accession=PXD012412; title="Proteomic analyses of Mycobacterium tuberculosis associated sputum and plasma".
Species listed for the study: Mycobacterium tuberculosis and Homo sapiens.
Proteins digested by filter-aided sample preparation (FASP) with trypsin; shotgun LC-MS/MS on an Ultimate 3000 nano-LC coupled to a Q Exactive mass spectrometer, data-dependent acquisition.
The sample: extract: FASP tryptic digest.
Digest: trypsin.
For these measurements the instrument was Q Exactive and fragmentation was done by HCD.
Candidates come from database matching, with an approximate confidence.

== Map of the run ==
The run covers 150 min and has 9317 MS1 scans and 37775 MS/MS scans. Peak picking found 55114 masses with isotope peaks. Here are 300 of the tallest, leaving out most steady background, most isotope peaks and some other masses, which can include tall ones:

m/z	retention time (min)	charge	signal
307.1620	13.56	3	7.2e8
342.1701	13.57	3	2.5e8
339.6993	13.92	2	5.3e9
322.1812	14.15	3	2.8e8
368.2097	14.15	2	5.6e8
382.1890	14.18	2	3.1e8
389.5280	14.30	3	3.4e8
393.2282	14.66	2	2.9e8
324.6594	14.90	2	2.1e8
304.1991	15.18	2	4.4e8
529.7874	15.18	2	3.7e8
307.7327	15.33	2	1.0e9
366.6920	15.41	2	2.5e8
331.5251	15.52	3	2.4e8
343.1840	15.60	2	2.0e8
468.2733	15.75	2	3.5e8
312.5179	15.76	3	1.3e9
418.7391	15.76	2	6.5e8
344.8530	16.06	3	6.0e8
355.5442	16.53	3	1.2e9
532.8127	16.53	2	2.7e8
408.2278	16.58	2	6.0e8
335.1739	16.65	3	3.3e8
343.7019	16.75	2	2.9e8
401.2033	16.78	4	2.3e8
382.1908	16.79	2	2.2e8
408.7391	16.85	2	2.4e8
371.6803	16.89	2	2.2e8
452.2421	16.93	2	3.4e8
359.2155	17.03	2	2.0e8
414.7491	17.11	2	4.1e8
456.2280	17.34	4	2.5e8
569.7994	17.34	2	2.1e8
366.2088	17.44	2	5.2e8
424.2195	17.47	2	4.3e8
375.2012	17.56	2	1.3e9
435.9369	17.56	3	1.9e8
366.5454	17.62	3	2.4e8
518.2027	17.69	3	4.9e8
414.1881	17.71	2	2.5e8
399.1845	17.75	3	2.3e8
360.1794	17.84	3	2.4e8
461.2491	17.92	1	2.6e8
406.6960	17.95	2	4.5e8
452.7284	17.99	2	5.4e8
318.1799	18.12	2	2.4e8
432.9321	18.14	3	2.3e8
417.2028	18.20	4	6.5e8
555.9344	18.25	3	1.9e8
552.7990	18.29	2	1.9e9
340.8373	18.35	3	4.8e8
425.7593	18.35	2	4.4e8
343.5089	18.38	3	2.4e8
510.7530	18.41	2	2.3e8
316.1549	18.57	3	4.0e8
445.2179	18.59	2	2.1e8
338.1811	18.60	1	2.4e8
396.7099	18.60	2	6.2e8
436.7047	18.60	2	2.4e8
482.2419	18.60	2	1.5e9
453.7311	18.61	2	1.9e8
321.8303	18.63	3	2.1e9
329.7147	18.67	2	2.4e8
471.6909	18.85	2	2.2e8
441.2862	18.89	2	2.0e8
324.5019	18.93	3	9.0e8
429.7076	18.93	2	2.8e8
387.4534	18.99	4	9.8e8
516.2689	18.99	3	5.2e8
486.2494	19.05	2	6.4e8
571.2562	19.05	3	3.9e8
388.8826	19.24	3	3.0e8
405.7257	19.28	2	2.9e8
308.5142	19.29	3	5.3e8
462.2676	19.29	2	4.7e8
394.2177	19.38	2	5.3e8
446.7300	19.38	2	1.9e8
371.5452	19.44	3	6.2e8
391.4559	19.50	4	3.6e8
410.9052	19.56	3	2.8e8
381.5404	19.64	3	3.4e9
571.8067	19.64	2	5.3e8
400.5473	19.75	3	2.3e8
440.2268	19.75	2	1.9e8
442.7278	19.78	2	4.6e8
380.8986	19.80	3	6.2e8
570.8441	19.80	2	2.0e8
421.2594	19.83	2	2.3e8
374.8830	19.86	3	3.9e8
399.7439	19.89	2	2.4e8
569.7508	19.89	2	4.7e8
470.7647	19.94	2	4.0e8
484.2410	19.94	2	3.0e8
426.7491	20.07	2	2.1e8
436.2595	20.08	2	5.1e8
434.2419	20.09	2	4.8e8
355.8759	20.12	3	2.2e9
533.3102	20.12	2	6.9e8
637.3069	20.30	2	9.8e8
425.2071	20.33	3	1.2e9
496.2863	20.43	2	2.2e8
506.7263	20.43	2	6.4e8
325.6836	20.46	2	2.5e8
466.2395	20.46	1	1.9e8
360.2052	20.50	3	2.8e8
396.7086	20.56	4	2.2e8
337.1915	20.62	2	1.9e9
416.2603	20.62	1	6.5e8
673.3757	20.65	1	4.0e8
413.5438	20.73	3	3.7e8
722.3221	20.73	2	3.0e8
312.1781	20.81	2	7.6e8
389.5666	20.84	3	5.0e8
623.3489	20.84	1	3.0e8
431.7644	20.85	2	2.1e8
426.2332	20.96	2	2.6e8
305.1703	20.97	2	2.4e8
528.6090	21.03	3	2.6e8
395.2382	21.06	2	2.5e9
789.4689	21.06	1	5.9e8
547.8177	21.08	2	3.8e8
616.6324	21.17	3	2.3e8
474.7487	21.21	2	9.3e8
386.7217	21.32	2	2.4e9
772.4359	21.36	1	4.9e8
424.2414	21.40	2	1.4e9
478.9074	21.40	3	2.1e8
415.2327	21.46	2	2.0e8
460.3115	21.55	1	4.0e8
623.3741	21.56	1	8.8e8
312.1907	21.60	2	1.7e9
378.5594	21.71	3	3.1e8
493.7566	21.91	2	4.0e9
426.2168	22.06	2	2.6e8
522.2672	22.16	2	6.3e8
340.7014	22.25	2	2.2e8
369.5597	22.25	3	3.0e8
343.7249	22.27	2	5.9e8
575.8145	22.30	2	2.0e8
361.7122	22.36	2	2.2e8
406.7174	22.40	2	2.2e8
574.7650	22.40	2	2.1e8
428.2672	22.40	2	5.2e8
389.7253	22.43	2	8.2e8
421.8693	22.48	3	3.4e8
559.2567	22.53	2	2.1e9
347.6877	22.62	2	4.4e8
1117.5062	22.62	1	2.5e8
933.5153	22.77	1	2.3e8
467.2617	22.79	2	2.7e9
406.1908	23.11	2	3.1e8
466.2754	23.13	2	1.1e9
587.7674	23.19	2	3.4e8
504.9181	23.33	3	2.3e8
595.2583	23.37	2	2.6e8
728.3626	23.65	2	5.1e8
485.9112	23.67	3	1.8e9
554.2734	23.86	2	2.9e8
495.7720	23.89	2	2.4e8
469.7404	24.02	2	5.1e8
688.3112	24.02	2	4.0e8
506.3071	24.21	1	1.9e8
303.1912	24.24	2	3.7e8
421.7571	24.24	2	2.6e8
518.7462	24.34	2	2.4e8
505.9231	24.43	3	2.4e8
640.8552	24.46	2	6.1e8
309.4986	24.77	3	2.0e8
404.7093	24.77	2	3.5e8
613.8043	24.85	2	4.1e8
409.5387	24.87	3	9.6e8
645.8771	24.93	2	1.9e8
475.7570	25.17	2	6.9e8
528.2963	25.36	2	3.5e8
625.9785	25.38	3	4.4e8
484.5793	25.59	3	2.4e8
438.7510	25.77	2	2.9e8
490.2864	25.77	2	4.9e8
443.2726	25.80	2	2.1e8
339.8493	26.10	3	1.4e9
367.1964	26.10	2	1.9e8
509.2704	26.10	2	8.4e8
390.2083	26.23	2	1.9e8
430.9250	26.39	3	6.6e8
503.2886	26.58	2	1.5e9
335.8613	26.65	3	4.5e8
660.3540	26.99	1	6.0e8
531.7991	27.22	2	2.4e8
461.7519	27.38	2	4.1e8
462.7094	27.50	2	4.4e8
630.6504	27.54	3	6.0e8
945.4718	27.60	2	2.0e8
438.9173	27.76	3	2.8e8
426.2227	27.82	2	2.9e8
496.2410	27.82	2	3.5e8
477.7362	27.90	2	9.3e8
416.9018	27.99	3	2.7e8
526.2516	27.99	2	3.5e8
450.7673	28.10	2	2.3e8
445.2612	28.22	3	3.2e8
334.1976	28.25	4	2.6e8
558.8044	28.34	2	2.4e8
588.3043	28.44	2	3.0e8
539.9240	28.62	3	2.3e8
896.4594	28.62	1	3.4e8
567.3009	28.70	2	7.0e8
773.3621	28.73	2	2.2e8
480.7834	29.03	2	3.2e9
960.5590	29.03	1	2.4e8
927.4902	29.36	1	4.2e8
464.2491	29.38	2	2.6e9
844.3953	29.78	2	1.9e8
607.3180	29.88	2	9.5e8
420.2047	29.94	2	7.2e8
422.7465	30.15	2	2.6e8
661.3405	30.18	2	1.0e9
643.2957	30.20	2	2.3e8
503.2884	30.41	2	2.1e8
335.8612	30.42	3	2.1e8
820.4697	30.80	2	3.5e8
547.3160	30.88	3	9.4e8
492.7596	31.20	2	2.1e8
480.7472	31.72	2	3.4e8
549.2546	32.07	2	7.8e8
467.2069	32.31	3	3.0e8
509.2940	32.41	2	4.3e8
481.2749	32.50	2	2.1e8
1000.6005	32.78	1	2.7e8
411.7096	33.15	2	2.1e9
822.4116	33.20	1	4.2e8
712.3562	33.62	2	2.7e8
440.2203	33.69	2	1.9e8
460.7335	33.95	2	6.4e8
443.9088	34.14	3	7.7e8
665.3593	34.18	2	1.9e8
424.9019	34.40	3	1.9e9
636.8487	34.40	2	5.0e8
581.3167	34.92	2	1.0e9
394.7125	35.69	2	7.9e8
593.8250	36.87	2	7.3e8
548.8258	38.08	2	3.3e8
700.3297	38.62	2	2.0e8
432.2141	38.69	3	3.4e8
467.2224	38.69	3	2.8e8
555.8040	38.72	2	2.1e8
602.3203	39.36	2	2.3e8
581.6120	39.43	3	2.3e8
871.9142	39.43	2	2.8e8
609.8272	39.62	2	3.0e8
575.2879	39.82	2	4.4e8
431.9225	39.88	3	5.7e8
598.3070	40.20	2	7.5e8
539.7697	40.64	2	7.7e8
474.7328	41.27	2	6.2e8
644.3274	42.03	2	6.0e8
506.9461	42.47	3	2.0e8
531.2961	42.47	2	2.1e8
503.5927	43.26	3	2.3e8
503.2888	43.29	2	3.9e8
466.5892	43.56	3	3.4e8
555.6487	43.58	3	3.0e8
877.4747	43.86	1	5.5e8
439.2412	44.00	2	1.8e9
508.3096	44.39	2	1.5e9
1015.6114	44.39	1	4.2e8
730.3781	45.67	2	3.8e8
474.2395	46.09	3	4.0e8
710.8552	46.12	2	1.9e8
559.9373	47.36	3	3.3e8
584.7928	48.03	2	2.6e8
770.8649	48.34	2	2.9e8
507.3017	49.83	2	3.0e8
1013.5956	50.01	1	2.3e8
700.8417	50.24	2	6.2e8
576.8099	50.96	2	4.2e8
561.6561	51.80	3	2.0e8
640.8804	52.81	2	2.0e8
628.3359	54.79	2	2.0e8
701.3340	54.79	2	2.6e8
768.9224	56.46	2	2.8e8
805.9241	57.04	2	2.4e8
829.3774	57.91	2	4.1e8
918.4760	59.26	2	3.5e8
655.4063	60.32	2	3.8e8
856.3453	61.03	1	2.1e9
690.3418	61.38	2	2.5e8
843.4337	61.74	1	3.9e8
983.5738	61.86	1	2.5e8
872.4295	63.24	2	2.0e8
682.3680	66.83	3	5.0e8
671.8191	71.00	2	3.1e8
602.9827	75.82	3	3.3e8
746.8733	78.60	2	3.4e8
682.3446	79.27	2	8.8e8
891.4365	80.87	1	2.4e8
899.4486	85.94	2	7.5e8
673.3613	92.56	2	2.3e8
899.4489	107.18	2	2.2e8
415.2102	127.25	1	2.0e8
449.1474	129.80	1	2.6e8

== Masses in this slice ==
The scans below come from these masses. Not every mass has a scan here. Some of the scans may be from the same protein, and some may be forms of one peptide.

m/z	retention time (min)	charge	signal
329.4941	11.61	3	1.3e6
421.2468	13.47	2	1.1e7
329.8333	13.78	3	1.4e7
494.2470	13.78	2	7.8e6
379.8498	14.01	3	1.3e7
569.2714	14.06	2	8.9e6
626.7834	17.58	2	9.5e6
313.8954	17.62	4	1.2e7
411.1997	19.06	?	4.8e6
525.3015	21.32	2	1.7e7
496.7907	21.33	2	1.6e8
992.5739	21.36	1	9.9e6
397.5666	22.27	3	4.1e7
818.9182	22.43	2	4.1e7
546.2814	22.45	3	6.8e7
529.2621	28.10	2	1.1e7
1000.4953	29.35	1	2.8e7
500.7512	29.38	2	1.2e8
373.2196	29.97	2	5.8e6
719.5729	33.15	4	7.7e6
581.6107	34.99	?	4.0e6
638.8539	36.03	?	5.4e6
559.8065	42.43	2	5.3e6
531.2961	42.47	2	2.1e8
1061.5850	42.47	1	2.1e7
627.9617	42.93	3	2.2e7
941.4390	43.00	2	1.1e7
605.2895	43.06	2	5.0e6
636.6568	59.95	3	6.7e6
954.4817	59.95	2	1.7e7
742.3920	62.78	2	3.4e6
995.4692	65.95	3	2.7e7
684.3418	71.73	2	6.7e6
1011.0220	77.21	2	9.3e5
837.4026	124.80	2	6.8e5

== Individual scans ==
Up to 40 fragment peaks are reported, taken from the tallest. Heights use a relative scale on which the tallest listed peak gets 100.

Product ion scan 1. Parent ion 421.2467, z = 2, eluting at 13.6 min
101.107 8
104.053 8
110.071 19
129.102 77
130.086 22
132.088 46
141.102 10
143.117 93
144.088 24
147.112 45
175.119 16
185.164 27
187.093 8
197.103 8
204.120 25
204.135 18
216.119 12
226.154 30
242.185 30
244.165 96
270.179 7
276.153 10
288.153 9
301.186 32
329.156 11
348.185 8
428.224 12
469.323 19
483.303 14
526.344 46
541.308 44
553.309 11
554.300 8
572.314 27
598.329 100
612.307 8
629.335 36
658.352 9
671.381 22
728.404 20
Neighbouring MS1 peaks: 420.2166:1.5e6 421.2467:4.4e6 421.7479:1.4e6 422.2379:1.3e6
Shortlist:
1) [Carbamidomethyl]-LVGRDPK | 35%
2) LVGRD[Carbamidomethyl]PK | 30%
Protein: Lipocalin-1 (LCN1, P31025) (or a close relative), if the peptide is right
Matched peaks for the leading candidate: {"101.107": "immonium K", "129.102": "y(1)-H2O", "130.086": "y(1)-NH3", "143.117": "a(1)", "147.112": "y(1)", "226.154": "y(2)-H2O", "242.185": "a(2)", "244.165": "y(2)", "270.179": "b(2)", "329.156": "int. GRD", "428.224": "int. VGRD", "483.303": "b(4)", "554.300": "y(5)-H2O", "572.314": "y(5)", "598.329": "b(5)", "671.381": "y(6)"}

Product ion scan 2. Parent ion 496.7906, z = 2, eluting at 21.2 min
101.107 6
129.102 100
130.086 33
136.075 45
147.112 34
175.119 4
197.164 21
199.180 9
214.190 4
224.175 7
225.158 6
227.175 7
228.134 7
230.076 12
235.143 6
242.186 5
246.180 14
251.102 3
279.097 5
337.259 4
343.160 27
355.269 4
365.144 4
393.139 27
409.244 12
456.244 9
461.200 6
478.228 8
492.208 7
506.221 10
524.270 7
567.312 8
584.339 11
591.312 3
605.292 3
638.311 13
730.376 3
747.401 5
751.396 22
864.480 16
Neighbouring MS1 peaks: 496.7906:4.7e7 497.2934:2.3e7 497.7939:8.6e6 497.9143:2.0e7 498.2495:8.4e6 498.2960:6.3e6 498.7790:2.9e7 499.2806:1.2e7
Shortlist:
1) KLINDYVK | 99%
Protein: Alpha-1-antichymotrypsin (SERPINA3, P01011)
Matched peaks: {"101.107": "a(1)", "129.102": "y(1)-H2O", "130.086": "y(1)-NH3", "136.075": "immonium Y", "147.112": "y(1)", "199.180": "int. LI-CO", "214.190": "a(2)", "224.175": "b(2)-H2O", "225.158": "b(2)-NH3", "227.175": "int. LI", "228.134": "int. IN", "230.076": "int. ND", "242.186": "b(2)", "246.180": "y(2)", "251.102": "int. DY-CO", "279.097": "int. DY", "337.259": "b(3)-H2O", "343.160": "int. IND", "355.269": "b(3)", "393.139": "int. NDY", "409.244": "y(3)", "456.244": "int. LIND", "492.208": "int. NDYV", "506.221": "int. INDY", "524.270": "y(4)", "567.312": "b(5)-NH3", "584.339": "b(5)", "638.311": "y(5)", "730.376": "b(6)-NH3", "747.401": "b(6)", "751.396": "y(6)", "864.480": "y(7)"}

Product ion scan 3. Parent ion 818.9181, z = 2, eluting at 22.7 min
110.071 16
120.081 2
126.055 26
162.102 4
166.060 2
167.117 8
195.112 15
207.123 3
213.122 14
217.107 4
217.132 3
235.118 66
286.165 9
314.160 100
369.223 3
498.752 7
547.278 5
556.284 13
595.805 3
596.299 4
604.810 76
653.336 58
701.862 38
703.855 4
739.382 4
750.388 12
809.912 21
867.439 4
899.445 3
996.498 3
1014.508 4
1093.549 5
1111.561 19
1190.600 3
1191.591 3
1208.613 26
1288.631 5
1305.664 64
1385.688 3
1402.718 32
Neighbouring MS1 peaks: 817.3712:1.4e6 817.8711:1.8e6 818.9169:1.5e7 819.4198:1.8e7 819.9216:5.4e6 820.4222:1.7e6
Shortlist:
1) HPPPPPFQNQQRPP | 99%
Protein: Proline-rich protein 4 (PRR4, Q16378)
Matched peaks: {"110.071": "immonium H", "120.081": "immonium F", "195.112": "y(2)-H2O", "207.123": "a(2)", "213.122": "y(2)", "217.107": "b(2)-H2O", "235.118": "b(2)", "314.160": "b(3)-H2O", "369.223": "y(3)", "556.284": "y(9)^2", "596.299": "y(10)-NH3^2", "604.810": "y(10)^2", "653.336": "y(11)^2", "701.862": "y(12)^2", "703.855": "b(12)-H2O^2", "739.382": "y(6)", "750.388": "y(13)^2", "809.912": "prec-H2O^2", "867.439": "y(7)", "1014.508": "y(8)", "1111.561": "y(9)", "1191.591": "y(10)-NH3", "1208.613": "y(10)", "1288.631": "y(11)-NH3", "1305.664": "y(11)", "1385.688": "y(12)-NH3", "1402.718": "y(12)"}

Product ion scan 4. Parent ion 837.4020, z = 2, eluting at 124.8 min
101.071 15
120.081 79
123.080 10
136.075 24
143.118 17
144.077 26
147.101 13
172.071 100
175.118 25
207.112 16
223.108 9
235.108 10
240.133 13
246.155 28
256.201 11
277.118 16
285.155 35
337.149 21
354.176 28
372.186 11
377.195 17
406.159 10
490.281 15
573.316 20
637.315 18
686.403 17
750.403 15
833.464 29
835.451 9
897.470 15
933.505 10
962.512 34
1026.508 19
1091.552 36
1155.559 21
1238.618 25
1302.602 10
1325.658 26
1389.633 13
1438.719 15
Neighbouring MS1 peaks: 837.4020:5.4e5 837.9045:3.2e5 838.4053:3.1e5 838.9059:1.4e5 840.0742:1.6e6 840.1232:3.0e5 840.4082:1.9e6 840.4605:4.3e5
Shortlist:
1) [Carbamyl]-QLSFEEFIM[Oxidation]LMAR | 90%
Protein: Protein S100-A9 (S100A9, P06702)
Matched peaks: {"101.071": "immonium Q", "120.081": "immonium F", "144.077": "a(1)", "172.071": "b(1)", "175.118": "y(1)", "207.112": "int. SF-CO", "235.108": "int. SF", "246.155": "y(2)", "277.118": "int. FE", "285.155": "b(2)", "354.176": "b(3)-H2O", "372.186": "b(3)", "377.195": "y(3)", "406.159": "int. FEE", "490.281": "y(4)", "573.316": "y(5)-CH4SO", "637.315": "y(5)", "686.403": "y(6)-CH4SO", "750.403": "y(6)", "833.464": "y(7)-CH4SO", "897.470": "y(7)", "962.512": "y(8)-CH4SO", "1026.508": "y(8)", "1091.552": "y(9)-CH4SO", "1155.559": "y(9)", "1238.618": "y(10)-CH4SO", "1302.602": "y(10)", "1325.658": "y(11)-CH4SO", "1389.633": "y(11)"}

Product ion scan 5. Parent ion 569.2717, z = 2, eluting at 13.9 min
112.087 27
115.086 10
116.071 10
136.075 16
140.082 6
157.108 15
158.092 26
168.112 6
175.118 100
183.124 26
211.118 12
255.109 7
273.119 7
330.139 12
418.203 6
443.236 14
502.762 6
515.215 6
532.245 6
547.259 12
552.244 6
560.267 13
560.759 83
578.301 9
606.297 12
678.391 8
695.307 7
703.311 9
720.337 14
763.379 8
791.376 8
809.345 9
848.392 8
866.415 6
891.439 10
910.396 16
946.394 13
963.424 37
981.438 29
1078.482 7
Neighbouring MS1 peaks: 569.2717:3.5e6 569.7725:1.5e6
Shortlist:
1) RATNYNAGDR | 99%
Protein: Lysozyme C (LYZ, P61626)
Matched peaks: {"112.087": "immonium R-NH3", "136.075": "immonium Y", "157.108": "y(1)-H2O", "158.092": "y(1)-NH3", "175.118": "y(1)", "211.118": "b(2)-NH3", "273.119": "y(2)-NH3", "330.139": "y(3)-NH3", "418.203": "y(4)", "443.236": "b(4)", "515.215": "y(5)-NH3", "532.245": "y(5)", "560.267": "prec-H2O^2", "560.759": "prec-NH3^2", "578.301": "a(5)", "606.297": "b(5)", "695.307": "y(6)", "703.311": "b(6)-NH3", "720.337": "b(6)", "763.379": "a(7)", "791.376": "b(7)", "809.345": "y(7)", "848.392": "b(8)", "910.396": "y(8)", "946.394": "b(9)-NH3", "963.424": "b(9)", "981.438": "y(9)"}

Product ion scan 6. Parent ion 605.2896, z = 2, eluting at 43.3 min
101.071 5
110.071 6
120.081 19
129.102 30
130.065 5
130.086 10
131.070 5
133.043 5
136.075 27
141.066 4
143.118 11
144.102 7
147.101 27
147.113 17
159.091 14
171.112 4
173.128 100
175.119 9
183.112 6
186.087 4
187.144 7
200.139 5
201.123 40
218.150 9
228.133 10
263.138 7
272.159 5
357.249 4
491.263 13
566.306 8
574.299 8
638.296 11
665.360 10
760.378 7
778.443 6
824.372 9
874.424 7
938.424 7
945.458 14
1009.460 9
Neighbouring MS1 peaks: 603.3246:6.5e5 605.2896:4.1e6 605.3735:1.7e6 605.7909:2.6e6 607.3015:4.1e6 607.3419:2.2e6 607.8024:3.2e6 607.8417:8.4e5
Shortlist:
1) SLANWM[Oxidation]C[Carbamidomethyl]LAK | 98%
Protein: Lysozyme C (LYZ, P61626)
Matched peaks: {"129.102": "y(1)-H2O", "130.086": "y(1)-NH3", "133.043": "immonium C(cam)", "147.113": "y(1)", "159.091": "immonium W", "173.128": "a(2)", "183.112": "b(2)-H2O", "186.087": "int. AN", "200.139": "y(2)-H2O", "201.123": "b(2)", "218.150": "y(2)", "272.159": "b(3)", "491.263": "y(4)", "574.299": "y(5)-CH4SO", "638.296": "y(5)", "760.378": "y(6)-CH4SO", "824.372": "y(6)", "874.424": "y(7)-CH4SO", "938.424": "y(7)", "945.458": "y(8)-CH4SO", "1009.460": "y(8)"}

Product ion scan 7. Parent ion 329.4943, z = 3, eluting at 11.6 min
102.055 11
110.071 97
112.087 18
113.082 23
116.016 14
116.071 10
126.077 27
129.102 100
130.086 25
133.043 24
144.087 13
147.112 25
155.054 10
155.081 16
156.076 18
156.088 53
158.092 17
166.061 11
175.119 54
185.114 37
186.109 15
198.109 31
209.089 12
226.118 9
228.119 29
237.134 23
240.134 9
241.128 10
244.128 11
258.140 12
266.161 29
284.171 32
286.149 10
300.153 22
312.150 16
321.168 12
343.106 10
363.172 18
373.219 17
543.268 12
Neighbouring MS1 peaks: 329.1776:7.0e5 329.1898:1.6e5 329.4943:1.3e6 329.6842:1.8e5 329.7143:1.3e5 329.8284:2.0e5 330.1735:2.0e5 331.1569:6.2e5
Shortlist:
1) DKEAC[Carbamidomethyl]VHK | 98%
Protein: Serotransferrin (TF, P02787)
Matched peaks: {"102.055": "immonium E", "110.071": "immonium H", "129.102": "y(1)-H2O", "130.086": "y(1)-NH3", "133.043": "immonium C(cam)", "147.112": "y(1)", "226.118": "b(2)-H2O", "244.128": "b(2)", "266.161": "y(2)-H2O", "284.171": "y(2)", "363.172": "y(6)-H2O^2", "543.268": "y(4)"}

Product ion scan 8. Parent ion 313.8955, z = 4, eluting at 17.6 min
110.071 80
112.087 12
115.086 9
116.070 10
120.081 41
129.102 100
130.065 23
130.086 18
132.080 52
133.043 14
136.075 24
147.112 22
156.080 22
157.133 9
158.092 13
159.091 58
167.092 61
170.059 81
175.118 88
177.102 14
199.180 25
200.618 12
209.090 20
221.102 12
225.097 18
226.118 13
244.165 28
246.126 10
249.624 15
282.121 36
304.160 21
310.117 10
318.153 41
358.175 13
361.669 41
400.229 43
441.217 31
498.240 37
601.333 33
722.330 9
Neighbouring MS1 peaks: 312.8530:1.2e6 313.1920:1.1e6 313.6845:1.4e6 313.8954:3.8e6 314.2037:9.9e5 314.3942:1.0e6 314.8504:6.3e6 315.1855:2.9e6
Shortlist:
1) WC[Carbamidomethyl]ALSHH[Carbamidomethyl]ER | 70%
2) WC[Carbamidomethyl]ALSH[Carbamidomethyl]HER | 5%
Protein: Serotransferrin (TF, P02787), if the peptide is right
Matched peaks for the leading candidate: {"110.071": "immonium H", "112.087": "immonium R-NH3", "133.043": "immonium C(cam)", "158.092": "y(1)-NH3", "159.091": "immonium W", "175.118": "y(1)", "249.624": "y(3)^2", "304.160": "y(2)", "318.153": "y(4)^2", "361.669": "y(5)^2", "498.240": "y(3)", "722.330": "y(5)"}

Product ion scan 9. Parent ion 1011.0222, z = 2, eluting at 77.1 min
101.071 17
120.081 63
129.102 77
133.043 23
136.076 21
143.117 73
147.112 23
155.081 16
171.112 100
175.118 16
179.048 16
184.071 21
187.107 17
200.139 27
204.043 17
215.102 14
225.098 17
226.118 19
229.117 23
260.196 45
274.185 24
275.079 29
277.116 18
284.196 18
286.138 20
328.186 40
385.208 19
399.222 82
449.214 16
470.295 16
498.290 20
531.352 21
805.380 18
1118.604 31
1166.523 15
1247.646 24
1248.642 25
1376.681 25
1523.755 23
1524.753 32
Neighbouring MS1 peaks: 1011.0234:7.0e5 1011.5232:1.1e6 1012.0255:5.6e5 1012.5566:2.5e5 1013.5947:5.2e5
Shortlist:
1) AVLDVFEEGTEASAATAVKI | 90%
Protein: Alpha-1-antichymotrypsin (SERPINA3, P01011)
Matched peaks: {"120.081": "immonium F", "143.117": "a(2)", "171.112": "b(2)", "187.107": "int. DV-CO", "215.102": "int. DV", "229.117": "int. LD", "260.196": "y(2)", "277.116": "int. FE", "284.196": "b(3)", "328.186": "int. VLD", "399.222": "b(4)", "470.295": "a(5)", "498.290": "b(5)", "531.352": "y(5)", "1118.604": "y(12)", "1247.646": "y(13)", "1248.642": "y(13) M+1", "1376.681": "y(14)", "1523.755": "y(15)", "1524.753": "y(15) M+1"}

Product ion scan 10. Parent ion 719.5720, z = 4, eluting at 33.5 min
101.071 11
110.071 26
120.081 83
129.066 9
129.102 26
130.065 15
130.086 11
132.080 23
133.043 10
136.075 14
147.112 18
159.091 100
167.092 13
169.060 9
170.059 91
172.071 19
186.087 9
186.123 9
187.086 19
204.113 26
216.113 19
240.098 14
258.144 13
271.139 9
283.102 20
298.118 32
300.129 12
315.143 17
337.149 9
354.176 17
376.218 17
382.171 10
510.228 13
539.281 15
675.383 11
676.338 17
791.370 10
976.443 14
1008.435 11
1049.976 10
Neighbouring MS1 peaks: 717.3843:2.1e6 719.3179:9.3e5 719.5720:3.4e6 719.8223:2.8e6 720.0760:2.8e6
Shortlist:
1) WQEGNVFSC[Carbamidomethyl]SVM[Oxidation]HEALH[Carbamidomethyl]NHYTQK | 15%
2) WQEGNVFSC[Carbamidomethyl]SVM[Oxidation]H[Carbamidomethyl]EALHNHYTQK | 15%
Protein: Immunoglobulin heavy constant gamma 4 (IGHG4, P01861), if the peptide is right
Matched peaks for the leading candidate: {"101.071": "immonium Q", "110.071": "immonium H", "120.081": "immonium F", "129.102": "y(1)-H2O", "130.086": "y(1)-NH3", "133.043": "immonium C(cam)", "136.075": "immonium Y", "147.112": "y(1)", "159.091": "immonium W", "172.071": "int. GN", "258.144": "y(2)-NH3", "271.139": "int. GNV", "298.118": "b(2)-NH3", "315.143": "b(2)", "376.218": "y(3)", "539.281": "y(4)", "676.338": "y(5)", "791.370": "y(12)^2"}

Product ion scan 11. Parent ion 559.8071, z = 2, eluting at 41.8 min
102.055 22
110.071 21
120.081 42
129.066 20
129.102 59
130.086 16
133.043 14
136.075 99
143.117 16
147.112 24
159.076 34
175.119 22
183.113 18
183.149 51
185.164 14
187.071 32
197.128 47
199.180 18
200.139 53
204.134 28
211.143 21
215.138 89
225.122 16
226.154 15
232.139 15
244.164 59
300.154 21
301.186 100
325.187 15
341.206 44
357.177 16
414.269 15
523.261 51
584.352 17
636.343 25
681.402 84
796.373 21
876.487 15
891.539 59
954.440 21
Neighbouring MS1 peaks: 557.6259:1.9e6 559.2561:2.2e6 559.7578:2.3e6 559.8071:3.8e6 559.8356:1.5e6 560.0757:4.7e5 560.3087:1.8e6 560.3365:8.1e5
Shortlist:
1) EIGE[Carbamidomethyl]LYLPK | 15%
2) [Carbamidomethyl]-EIGELYLPK | 15%
Protein: Alpha-1-antichymotrypsin (SERPINA3, P01011), if the peptide is right
Matched peaks for the leading candidate: {"102.055": "a(1)", "129.102": "y(1)-H2O", "130.086": "y(1)-NH3", "136.075": "immonium Y", "147.112": "y(1)", "215.138": "a(2)", "225.122": "b(2)-H2O", "226.154": "y(2)-H2O", "244.164": "y(2)", "300.154": "b(3)", "357.177": "int. IGE[Carbamidomethyl]", "876.487": "y(7)"}

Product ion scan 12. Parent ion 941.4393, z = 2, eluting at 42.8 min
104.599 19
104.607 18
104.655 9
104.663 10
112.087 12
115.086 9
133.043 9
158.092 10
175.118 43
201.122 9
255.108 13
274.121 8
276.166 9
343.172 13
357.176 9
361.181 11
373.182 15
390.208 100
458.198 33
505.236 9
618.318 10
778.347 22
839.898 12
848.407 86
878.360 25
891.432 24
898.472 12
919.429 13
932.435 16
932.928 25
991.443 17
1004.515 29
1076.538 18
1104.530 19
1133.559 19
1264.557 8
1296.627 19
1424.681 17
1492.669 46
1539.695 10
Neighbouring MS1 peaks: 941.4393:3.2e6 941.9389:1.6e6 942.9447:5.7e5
Shortlist:
1) ADRDQYELLC[Carbamidomethyl]LDNTR | 99%
Protein: Serotransferrin (TF, P02787)
Matched peaks: {"112.087": "immonium R-NH3", "133.043": "immonium C(cam)", "158.092": "y(1)-NH3", "175.118": "y(1)", "274.121": "int. LC[Carbamidomethyl]", "276.166": "y(2)", "343.172": "b(3)", "373.182": "y(3)-NH3", "390.208": "y(3)", "458.198": "b(4)", "505.236": "y(4)", "618.318": "y(5)", "778.347": "y(6)", "839.898": "y(13)-NH3^2", "848.407": "y(13)^2", "878.360": "b(7)", "891.432": "y(7)", "932.435": "prec-H2O^2", "932.928": "prec-NH3^2", "991.443": "b(8)", "1004.515": "y(8)", "1076.538": "a(9)", "1104.530": "b(9)", "1133.559": "y(9)", "1264.557": "b(10)", "1296.627": "y(10)", "1424.681": "y(11)", "1492.669": "b(12)", "1539.695": "y(12)"}

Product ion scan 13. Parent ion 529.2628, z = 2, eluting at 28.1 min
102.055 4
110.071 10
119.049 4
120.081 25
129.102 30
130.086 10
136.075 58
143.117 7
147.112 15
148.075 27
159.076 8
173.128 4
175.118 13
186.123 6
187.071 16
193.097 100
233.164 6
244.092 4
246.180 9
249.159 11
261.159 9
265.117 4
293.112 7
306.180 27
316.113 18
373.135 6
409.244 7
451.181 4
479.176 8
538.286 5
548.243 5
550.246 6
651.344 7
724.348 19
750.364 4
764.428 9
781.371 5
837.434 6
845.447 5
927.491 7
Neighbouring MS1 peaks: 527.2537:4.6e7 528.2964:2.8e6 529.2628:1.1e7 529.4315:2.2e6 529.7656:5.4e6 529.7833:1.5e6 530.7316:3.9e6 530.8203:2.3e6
Shortlist:
1) [Carbamidomethyl]-YLGEEYVK | 75%
Protein: Serotransferrin (TF, P02787), if the peptide is right
Matched peaks: {"102.055": "immonium E", "129.102": "y(1)-H2O", "130.086": "y(1)-NH3", "136.075": "immonium Y", "147.112": "y(1)", "159.076": "int. GE-CO", "187.071": "int. GE", "193.097": "a(1)", "246.180": "y(2)", "265.117": "int. EY-CO", "293.112": "int. EY", "306.180": "a(2)", "316.113": "int. GEE", "409.244": "y(3)", "479.176": "int. GEEY", "538.286": "y(4)", "724.348": "y(6)", "837.434": "y(7)"}

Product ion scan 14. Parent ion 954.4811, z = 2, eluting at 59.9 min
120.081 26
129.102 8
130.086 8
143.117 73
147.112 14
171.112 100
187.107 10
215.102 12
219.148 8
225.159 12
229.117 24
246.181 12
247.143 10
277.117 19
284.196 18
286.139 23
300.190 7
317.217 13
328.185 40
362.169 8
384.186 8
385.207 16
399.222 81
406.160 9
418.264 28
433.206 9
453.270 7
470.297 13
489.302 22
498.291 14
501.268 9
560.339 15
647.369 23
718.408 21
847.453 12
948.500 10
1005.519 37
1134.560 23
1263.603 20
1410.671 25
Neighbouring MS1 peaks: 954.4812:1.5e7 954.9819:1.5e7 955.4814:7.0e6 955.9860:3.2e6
Compared with scan 9, the neutral mass is about 113.08 Da lighter. Shared peaks include that scan's b(2), b(3), b(4) and b(5). Moved by the same mass: that scan's y(2) to 147.112 (y(1) here), y(5) to 418.264 (y(4) here), y(12) to 1005.519 (y(11) here), y(13) to 1134.560 (y(12) here), y(14) to 1263.603 (y(13) here).
Shortlist:
1) AVLDVFEEGTEASAATAVK | 99%
Protein: Alpha-1-antichymotrypsin (SERPINA3, P01011)
Matched peaks: {"120.081": "immonium F", "129.102": "y(1)-H2O", "130.086": "y(1)-NH3", "143.117": "a(2)", "147.112": "y(1)", "171.112": "b(2)", "187.107": "int. DV-CO", "215.102": "int. DV", "219.148": "int. VF-CO", "229.117": "int. LD", "246.181": "y(2)", "247.143": "int. VF", "277.117": "int. FE", "284.196": "b(3)", "300.190": "y(3)-NH3", "317.217": "y(3)", "328.185": "int. VLD", "362.169": "int. DVF", "399.222": "b(4)", "406.160": "int. FEE", "418.264": "y(4)", "470.297": "a(5)", "489.302": "y(5)", "498.291": "b(5)", "560.339": "y(6)", "647.369": "y(7)", "718.408": "y(8)", "847.453": "y(9)", "948.500": "y(10)", "1005.519": "y(11)", "1134.560": "y(12)", "1263.603": "y(13)", "1410.671": "y(14)"}

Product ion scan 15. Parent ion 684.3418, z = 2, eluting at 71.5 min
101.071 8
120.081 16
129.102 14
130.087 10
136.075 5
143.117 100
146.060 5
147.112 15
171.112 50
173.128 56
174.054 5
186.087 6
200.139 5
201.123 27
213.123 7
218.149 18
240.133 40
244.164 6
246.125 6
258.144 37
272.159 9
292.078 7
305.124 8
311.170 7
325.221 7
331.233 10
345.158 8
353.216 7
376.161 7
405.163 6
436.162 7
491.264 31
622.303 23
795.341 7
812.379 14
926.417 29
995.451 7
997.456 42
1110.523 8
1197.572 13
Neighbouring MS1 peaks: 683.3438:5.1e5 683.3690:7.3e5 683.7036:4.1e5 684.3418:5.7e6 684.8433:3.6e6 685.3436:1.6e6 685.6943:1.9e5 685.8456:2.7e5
Relative to scan 6, this peptide measures about 158.10 Da heavier. Recurring here: that scan's y(1), y(2) and y(4).
Shortlist:
1) GISLANW[Trp->Kynurenin]MC[Carbamidomethyl]LAK | 90%
Protein: Lysozyme C (LYZ, P61626)
Matched peaks: {"129.102": "y(1)-H2O", "130.087": "y(1)-NH3", "143.117": "a(2)", "147.112": "y(1)", "171.112": "b(2)", "186.087": "int. AN", "200.139": "y(2)-H2O", "201.123": "y(2)-NH3", "218.149": "y(2)", "240.133": "b(3)-H2O", "258.144": "b(3)", "272.159": "int. SLA", "292.078": "int. MC[Carbamidomethyl]", "305.124": "int. NW[Trp->Kynurenin]", "331.233": "y(3)", "345.158": "int. C[Carbamidomethyl]LA", "353.216": "b(4)-H2O", "376.161": "int. ANW[Trp->Kynurenin]", "405.163": "int. MC[Carbamidomethyl]L", "436.162": "int. NW[Trp->Kynurenin]M", "491.264": "y(4)", "622.303": "y(5)", "812.379": "y(6)", "926.417": "y(7)", "997.456": "y(8)", "1197.572": "y(10)"}

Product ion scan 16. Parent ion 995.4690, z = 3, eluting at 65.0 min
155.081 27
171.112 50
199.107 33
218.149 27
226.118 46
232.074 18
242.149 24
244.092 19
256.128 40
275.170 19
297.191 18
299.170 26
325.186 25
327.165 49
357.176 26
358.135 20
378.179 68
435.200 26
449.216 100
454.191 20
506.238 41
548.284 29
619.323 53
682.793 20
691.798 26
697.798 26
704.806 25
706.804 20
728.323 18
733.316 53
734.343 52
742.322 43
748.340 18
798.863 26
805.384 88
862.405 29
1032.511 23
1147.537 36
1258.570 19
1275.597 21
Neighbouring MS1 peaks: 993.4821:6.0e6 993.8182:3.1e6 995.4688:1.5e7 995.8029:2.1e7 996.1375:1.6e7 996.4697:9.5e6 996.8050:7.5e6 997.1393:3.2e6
Shortlist:
1) TPGAVNAC[Carbamidomethyl]H[Carbamidomethyl]LSC[Carbamidomethyl]SALLQDNIADAVAC[Carbamidomethyl]AK | 65%
Protein: Lysozyme C (LYZ, P61626), if the peptide is right
Matched peaks: {"155.081": "int. PG", "171.112": "a(2)", "199.107": "b(2)", "218.149": "y(2)", "226.118": "int. PGA", "232.074": "int. AC[Carbamidomethyl]", "242.149": "int. LQ", "244.092": "int. QD", "256.128": "b(3)", "299.170": "a(4)", "325.186": "int. PGAV", "327.165": "b(4)", "357.176": "int. LQD", "358.135": "int. QDN", "378.179": "y(3)", "449.216": "y(4)", "548.284": "y(5)", "619.323": "y(6)", "697.798": "b(13)-H2O^2", "706.804": "b(13)^2", "733.316": "b(14)-H2O^2", "734.343": "y(7)", "742.322": "b(14)^2", "798.863": "b(15)^2", "805.384": "y(8)", "1032.511": "y(10)", "1147.537": "y(11)", "1258.570": "y(12)-NH3", "1275.597": "y(12)"}

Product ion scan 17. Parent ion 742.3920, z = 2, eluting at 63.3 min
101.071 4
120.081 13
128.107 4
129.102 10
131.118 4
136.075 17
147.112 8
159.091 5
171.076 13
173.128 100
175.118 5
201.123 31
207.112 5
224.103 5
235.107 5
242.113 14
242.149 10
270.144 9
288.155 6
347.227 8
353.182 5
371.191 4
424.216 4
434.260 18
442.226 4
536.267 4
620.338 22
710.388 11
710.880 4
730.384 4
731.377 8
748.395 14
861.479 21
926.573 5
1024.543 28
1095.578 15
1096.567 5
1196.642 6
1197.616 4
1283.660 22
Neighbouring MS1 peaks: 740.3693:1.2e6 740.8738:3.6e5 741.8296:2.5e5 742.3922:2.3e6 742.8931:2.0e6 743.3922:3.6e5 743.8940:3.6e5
Shortlist:
1) SISTAYLQWSSLK | 99%
Protein: Immunoglobulin heavy variable 5-51 (IGHV5-51, A0A0C4DH38) (or a close relative)
Matched peaks: {"101.071": "immonium Q", "129.102": "y(1)-H2O", "136.075": "immonium Y", "147.112": "y(1)", "159.091": "immonium W", "173.128": "a(2)", "201.123": "b(2)", "207.112": "int. AY-CO", "235.107": "int. AY", "242.149": "int. LQ", "270.144": "b(3)-H2O", "288.155": "b(3)", "347.227": "y(3)", "371.191": "b(4)-H2O", "434.260": "y(4)", "442.226": "b(5)-H2O", "620.338": "y(5)", "730.384": "y(6)-H2O", "731.377": "y(6)-NH3", "748.395": "y(6)", "861.479": "y(7)", "1024.543": "y(8)", "1095.578": "y(9)", "1283.660": "y(11)"}

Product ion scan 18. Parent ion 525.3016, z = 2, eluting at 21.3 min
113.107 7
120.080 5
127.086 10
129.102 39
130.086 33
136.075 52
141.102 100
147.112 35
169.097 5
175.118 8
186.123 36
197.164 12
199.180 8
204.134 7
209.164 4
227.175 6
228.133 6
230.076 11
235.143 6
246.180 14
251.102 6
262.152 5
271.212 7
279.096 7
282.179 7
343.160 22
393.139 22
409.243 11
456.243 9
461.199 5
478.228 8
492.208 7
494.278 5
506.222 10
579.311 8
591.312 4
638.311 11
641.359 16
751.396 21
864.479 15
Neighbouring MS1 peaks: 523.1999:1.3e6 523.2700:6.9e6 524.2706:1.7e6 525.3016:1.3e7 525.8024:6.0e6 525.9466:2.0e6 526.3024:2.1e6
Relative to scan 2, the neutral mass is about 57.02 Da heavier. Shared peaks include that scan's y(1), y(2), y(3), y(5), y(6) and y(7). Shifted by that mass: that scan's b(5) to 641.359.
Shortlist:
1) [Carbamidomethyl]-KLINDYVK | 70%
2) K[Carbamidomethyl]LINDYVK | 20%
Protein: Alpha-1-antichymotrypsin (SERPINA3, P01011)
Matched peaks for the leading candidate: {"129.102": "y(1)-H2O", "130.086": "y(1)-NH3", "136.075": "immonium Y", "147.112": "y(1)", "186.123": "b(1)", "199.180": "int. LI-CO", "227.175": "int. LI", "228.133": "int. IN", "230.076": "int. ND", "246.180": "y(2)", "251.102": "int. DY-CO", "271.212": "a(2)", "279.096": "int. DY", "282.179": "b(2)-NH3", "343.160": "int. IND", "393.139": "int. NDY", "409.243": "y(3)", "456.243": "int. LIND", "492.208": "int. NDYV", "506.222": "int. INDY", "638.311": "y(5)", "641.359": "b(5)", "751.396": "y(6)", "864.479": "y(7)"}

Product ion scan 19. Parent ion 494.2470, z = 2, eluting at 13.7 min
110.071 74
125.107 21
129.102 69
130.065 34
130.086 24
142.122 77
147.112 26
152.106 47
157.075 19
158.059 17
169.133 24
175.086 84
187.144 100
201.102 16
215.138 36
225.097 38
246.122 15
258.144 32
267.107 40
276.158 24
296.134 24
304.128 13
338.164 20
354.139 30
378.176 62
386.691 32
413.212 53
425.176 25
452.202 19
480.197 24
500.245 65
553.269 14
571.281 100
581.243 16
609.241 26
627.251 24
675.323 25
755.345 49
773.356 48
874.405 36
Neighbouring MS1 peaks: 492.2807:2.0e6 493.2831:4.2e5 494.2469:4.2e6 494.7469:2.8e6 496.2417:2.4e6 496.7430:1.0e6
Shortlist:
1) LTW[Oxidation]ASHEK | 90%
Protein: Protein S100-A9 (S100A9, P06702)
Matched peaks: {"110.071": "immonium H", "129.102": "y(1)-H2O", "130.086": "y(1)-NH3", "147.112": "y(1)", "187.144": "a(2)", "215.138": "b(2)", "225.097": "int. SH", "258.144": "y(2)-H2O", "267.107": "int. HE", "276.158": "y(2)", "296.134": "int. ASH", "304.128": "int. TW[Oxidation]", "354.139": "int. SHE", "378.176": "y(6)-H2O^2", "413.212": "y(3)", "425.176": "int. ASHE", "500.245": "y(4)", "553.269": "y(5)-H2O", "571.281": "y(5)", "755.345": "y(6)-H2O", "773.356": "y(6)", "874.405": "y(7)"}

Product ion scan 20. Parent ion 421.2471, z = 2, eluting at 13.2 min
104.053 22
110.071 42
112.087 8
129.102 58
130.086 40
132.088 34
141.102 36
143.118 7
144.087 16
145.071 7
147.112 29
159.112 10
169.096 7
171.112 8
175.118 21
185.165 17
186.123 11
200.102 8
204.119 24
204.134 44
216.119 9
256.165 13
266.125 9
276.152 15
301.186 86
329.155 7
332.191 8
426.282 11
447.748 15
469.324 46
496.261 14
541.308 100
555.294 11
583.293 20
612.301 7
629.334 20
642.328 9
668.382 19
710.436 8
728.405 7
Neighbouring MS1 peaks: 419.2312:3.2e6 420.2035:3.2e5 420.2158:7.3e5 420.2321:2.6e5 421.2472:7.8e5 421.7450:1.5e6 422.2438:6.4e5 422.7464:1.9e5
Shortlist: none found

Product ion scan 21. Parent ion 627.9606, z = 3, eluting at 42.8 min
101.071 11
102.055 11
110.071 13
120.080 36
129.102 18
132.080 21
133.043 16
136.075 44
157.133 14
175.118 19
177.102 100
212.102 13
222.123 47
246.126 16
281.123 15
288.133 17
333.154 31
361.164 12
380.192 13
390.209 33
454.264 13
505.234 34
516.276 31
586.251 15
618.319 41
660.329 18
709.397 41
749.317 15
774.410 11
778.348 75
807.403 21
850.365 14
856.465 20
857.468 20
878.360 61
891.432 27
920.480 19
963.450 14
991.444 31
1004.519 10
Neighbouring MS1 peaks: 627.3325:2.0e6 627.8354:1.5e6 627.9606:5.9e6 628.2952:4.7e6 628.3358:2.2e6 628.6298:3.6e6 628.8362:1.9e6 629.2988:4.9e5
Same neutral mass as scan 12, at another charge and at about the same time. Recurring here: that scan's b(8), y(1), y(3), y(4), y(5), y(6), y(7) and y(8).
Shortlist:
1) ADRDQYELLC[Carbamidomethyl]LDNTR | 99%
Protein: Serotransferrin (TF, P02787)
Matched peaks: {"101.071": "immonium Q", "102.055": "immonium E", "133.043": "immonium C(cam)", "136.075": "immonium Y", "175.118": "y(1)", "390.209": "y(3)", "505.234": "y(4)", "586.251": "b(5)", "618.319": "y(5)", "749.317": "b(6)", "778.348": "y(6)", "850.365": "a(7)", "878.360": "b(7)", "891.432": "y(7)", "963.450": "a(8)", "991.444": "b(8)", "1004.519": "y(8)"}

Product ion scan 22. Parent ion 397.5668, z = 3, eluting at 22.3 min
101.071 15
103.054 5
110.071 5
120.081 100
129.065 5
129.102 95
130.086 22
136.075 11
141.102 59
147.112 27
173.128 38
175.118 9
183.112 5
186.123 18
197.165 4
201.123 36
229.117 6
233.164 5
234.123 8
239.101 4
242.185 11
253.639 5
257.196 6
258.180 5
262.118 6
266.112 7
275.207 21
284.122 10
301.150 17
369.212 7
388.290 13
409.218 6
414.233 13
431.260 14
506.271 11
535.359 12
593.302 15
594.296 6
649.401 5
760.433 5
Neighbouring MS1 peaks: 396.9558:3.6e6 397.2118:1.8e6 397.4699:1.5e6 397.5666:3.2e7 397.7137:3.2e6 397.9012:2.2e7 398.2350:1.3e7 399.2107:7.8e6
Shortlist:
1) [Carbamidomethyl]-KDLQNFLKK | 60%
2) K[Carbamidomethyl]DLQNFLKK | 15%
Protein: Protein S100-A9 (S100A9, P06702), if the peptide is right
Matched peaks for the leading candidate: {"101.071": "immonium Q", "120.081": "immonium F", "129.102": "y(1)-H2O", "130.086": "y(1)-NH3", "147.112": "y(1)", "186.123": "b(1)", "257.196": "y(2)-H2O", "258.180": "y(2)-NH3", "275.207": "y(2)", "284.122": "b(2)-NH3", "301.150": "b(2)", "388.290": "y(3)", "414.233": "b(3)", "535.359": "y(4)", "649.401": "y(5)", "760.433": "y(6)-NH3"}

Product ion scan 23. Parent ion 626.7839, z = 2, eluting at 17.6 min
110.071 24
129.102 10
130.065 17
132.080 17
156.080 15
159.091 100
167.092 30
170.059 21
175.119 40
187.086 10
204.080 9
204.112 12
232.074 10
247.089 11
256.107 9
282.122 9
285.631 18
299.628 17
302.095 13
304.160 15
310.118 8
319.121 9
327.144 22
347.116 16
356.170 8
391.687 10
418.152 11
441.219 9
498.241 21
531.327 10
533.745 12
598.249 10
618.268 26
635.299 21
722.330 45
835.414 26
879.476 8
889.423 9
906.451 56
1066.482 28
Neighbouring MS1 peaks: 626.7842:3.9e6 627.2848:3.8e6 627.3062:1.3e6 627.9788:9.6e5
Shortlist:
1) WC[Carbamidomethyl]ALSHH[Carbamidomethyl]ER | 40%
2) WC[Carbamidomethyl]ALSH[Carbamidomethyl]HER | 35%
Protein: Serotransferrin (TF, P02787), if the peptide is right
Matched peaks for the leading candidate: {"110.071": "immonium H", "159.091": "immonium W", "175.119": "y(1)", "204.080": "int. C[Carbamidomethyl]A-CO", "232.074": "int. C[Carbamidomethyl]A", "304.160": "y(2)", "319.121": "a(2)", "347.116": "b(2)", "418.152": "b(3)", "498.241": "y(3)", "533.745": "y(8)^2", "618.268": "b(5)", "635.299": "y(4)", "722.330": "y(5)", "835.414": "y(6)", "889.423": "y(7)-NH3", "906.451": "y(7)", "1066.482": "y(8)"}

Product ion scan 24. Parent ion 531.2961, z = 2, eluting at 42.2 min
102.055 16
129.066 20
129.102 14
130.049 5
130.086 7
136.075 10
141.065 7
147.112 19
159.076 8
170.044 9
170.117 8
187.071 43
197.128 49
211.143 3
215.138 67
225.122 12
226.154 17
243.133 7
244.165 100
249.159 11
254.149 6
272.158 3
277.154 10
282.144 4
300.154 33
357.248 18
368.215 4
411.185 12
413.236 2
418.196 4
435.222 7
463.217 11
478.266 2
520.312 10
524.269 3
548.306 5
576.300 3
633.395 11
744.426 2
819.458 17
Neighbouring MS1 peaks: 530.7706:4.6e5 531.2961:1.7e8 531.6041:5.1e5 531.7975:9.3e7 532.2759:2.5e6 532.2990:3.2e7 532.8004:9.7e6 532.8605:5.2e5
Shortlist:
1) EIGELYLPK | 99%
Protein: Alpha-1-antichymotrypsin (SERPINA3, P01011)
Matched peaks: {"102.055": "a(1)", "129.102": "y(1)-H2O", "130.086": "y(1)-NH3", "136.075": "immonium Y", "147.112": "y(1)", "159.076": "int. GE-CO", "187.071": "int. GE", "211.143": "int. LP", "215.138": "a(2)", "225.122": "b(2)-H2O", "226.154": "y(2)-H2O", "243.133": "b(2)", "244.165": "y(2)", "249.159": "int. LY-CO", "272.158": "a(3)", "277.154": "int. LY", "282.144": "b(3)-H2O", "300.154": "b(3)", "357.248": "y(3)", "411.185": "b(4)-H2O", "413.236": "int. IGEL", "463.217": "int. GELY", "520.312": "y(4)", "524.269": "b(5)-H2O", "633.395": "y(5)", "744.426": "y(6)-H2O", "819.458": "y(7)"}

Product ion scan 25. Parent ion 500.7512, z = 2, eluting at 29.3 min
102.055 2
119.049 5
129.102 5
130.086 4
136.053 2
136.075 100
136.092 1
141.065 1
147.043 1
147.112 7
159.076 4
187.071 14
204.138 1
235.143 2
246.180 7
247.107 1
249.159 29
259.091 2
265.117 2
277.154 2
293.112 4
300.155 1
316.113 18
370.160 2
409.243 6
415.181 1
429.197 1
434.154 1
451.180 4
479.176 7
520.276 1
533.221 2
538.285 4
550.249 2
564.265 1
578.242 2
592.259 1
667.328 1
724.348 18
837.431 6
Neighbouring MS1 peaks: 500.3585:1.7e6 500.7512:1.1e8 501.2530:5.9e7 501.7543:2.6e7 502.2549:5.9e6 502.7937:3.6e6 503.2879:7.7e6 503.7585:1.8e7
Shortlist:
1) YLGEEYVK | 99%
Protein: Serotransferrin (TF, P02787)
Matched peaks: {"102.055": "immonium E", "129.102": "y(1)-H2O", "130.086": "y(1)-NH3", "136.075": "immonium Y", "147.112": "y(1)", "159.076": "int. GE-CO", "187.071": "int. GE", "246.180": "y(2)", "249.159": "a(2)", "259.091": "int. EE", "265.117": "int. EY-CO", "277.154": "b(2)", "293.112": "int. EY", "300.155": "int. LGE", "316.113": "int. GEE", "409.243": "y(3)", "429.197": "int. LGEE", "479.176": "int. GEEY", "520.276": "y(4)-H2O", "538.285": "y(4)", "564.265": "a(5)", "592.259": "b(5)", "667.328": "y(5)", "724.348": "y(6)", "837.431": "y(7)"}

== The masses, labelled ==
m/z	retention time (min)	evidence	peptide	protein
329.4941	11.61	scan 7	DKEAC[Carbamidomethyl]VHK	TF
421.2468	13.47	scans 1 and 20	[Carbamidomethyl]-LVGRDPK (only a guess)	LCN1 (or a close relative), if the peptide is right
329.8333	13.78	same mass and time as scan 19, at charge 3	LTW[Oxidation]ASHEK	S100A9
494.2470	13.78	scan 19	LTW[Oxidation]ASHEK	S100A9
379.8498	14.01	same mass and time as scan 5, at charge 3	RATNYNAGDR	LYZ
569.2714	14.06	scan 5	RATNYNAGDR	LYZ
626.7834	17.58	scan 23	WC[Carbamidomethyl]ALSHH[Carbamidomethyl]ER (only a guess)	TF, if the peptide is right
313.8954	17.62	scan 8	WC[Carbamidomethyl]ALSHH[Carbamidomethyl]ER (uncertain)	TF, if the peptide is right
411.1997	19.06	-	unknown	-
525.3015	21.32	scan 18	[Carbamidomethyl]-KLINDYVK (site uncertain)	SERPINA3
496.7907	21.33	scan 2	KLINDYVK	SERPINA3
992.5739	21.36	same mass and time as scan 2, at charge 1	KLINDYVK	SERPINA3
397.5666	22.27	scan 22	[Carbamidomethyl]-KDLQNFLKK (uncertain)	S100A9, if the peptide is right
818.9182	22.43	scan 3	HPPPPPFQNQQRPP	PRR4
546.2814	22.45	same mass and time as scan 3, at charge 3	HPPPPPFQNQQRPP	PRR4
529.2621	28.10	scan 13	[Carbamidomethyl]-YLGEEYVK (uncertain)	TF, if the peptide is right
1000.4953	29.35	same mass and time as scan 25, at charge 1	YLGEEYVK	TF
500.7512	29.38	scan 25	YLGEEYVK	TF
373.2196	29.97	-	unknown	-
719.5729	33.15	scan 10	WQEGNVFSC[Carbamidomethyl]SVM[Oxidation]HEALH[Carbamidomethyl]NHYTQK (only a guess)	IGHG4, if the peptide is right
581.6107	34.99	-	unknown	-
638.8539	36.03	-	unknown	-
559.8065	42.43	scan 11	EIGE[Carbamidomethyl]LYLPK (only a guess)	SERPINA3, if the peptide is right
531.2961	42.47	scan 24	EIGELYLPK	SERPINA3
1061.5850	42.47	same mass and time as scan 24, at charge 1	EIGELYLPK	SERPINA3
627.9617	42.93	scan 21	ADRDQYELLC[Carbamidomethyl]LDNTR	TF
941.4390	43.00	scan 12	ADRDQYELLC[Carbamidomethyl]LDNTR	TF
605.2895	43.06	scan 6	SLANWM[Oxidation]C[Carbamidomethyl]LAK	LYZ
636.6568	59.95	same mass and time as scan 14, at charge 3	AVLDVFEEGTEASAATAVK	SERPINA3
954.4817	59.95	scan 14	AVLDVFEEGTEASAATAVK	SERPINA3
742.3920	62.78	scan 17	SISTAYLQWSSLK	IGHV5-51 (or a close relative)
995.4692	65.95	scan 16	TPGAVNAC[Carbamidomethyl]H[Carbamidomethyl]LSC[Carbamidomethyl]SALLQDNIADAVAC[Carbamidomethyl]AK (uncertain)	LYZ, if the peptide is right
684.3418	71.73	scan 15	GISLANW[Trp->Kynurenin]MC[Carbamidomethyl]LAK	LYZ
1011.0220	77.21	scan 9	AVLDVFEEGTEASAATAVKI	SERPINA3
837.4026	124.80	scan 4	[Carbamyl]-QLSFEEFIM[Oxidation]LMAR	S100A9

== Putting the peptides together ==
- Scans 2, 9, 14, 18 and 24: 4 peptides of Alpha-1-antichymotrypsin (SERPINA3, P01011). These scans cover residues 178-185, 307-315 and 361-380 of its 423 residues. Scan 11 may belong here too.
- Scans 4 and 19: 2 peptides of Protein S100-A9 (S100A9, P06702). These scans cover residues 73-93 of its 114 residues. Scan 22 may belong here too.
- Scans 5, 6 and 15: 3 peptides of Lysozyme C (LYZ, P61626). These scans cover residues 40-51 and 59-68 of its 148 residues. Scan 16 may belong here too.
- Scans 7, 12, 21 and 25: 3 peptides of Serotransferrin (TF, P02787). These scans cover residues 237-251, 611-618 and 669-676 of its 698 residues. Scans 8, 13 and 23 may belong here too.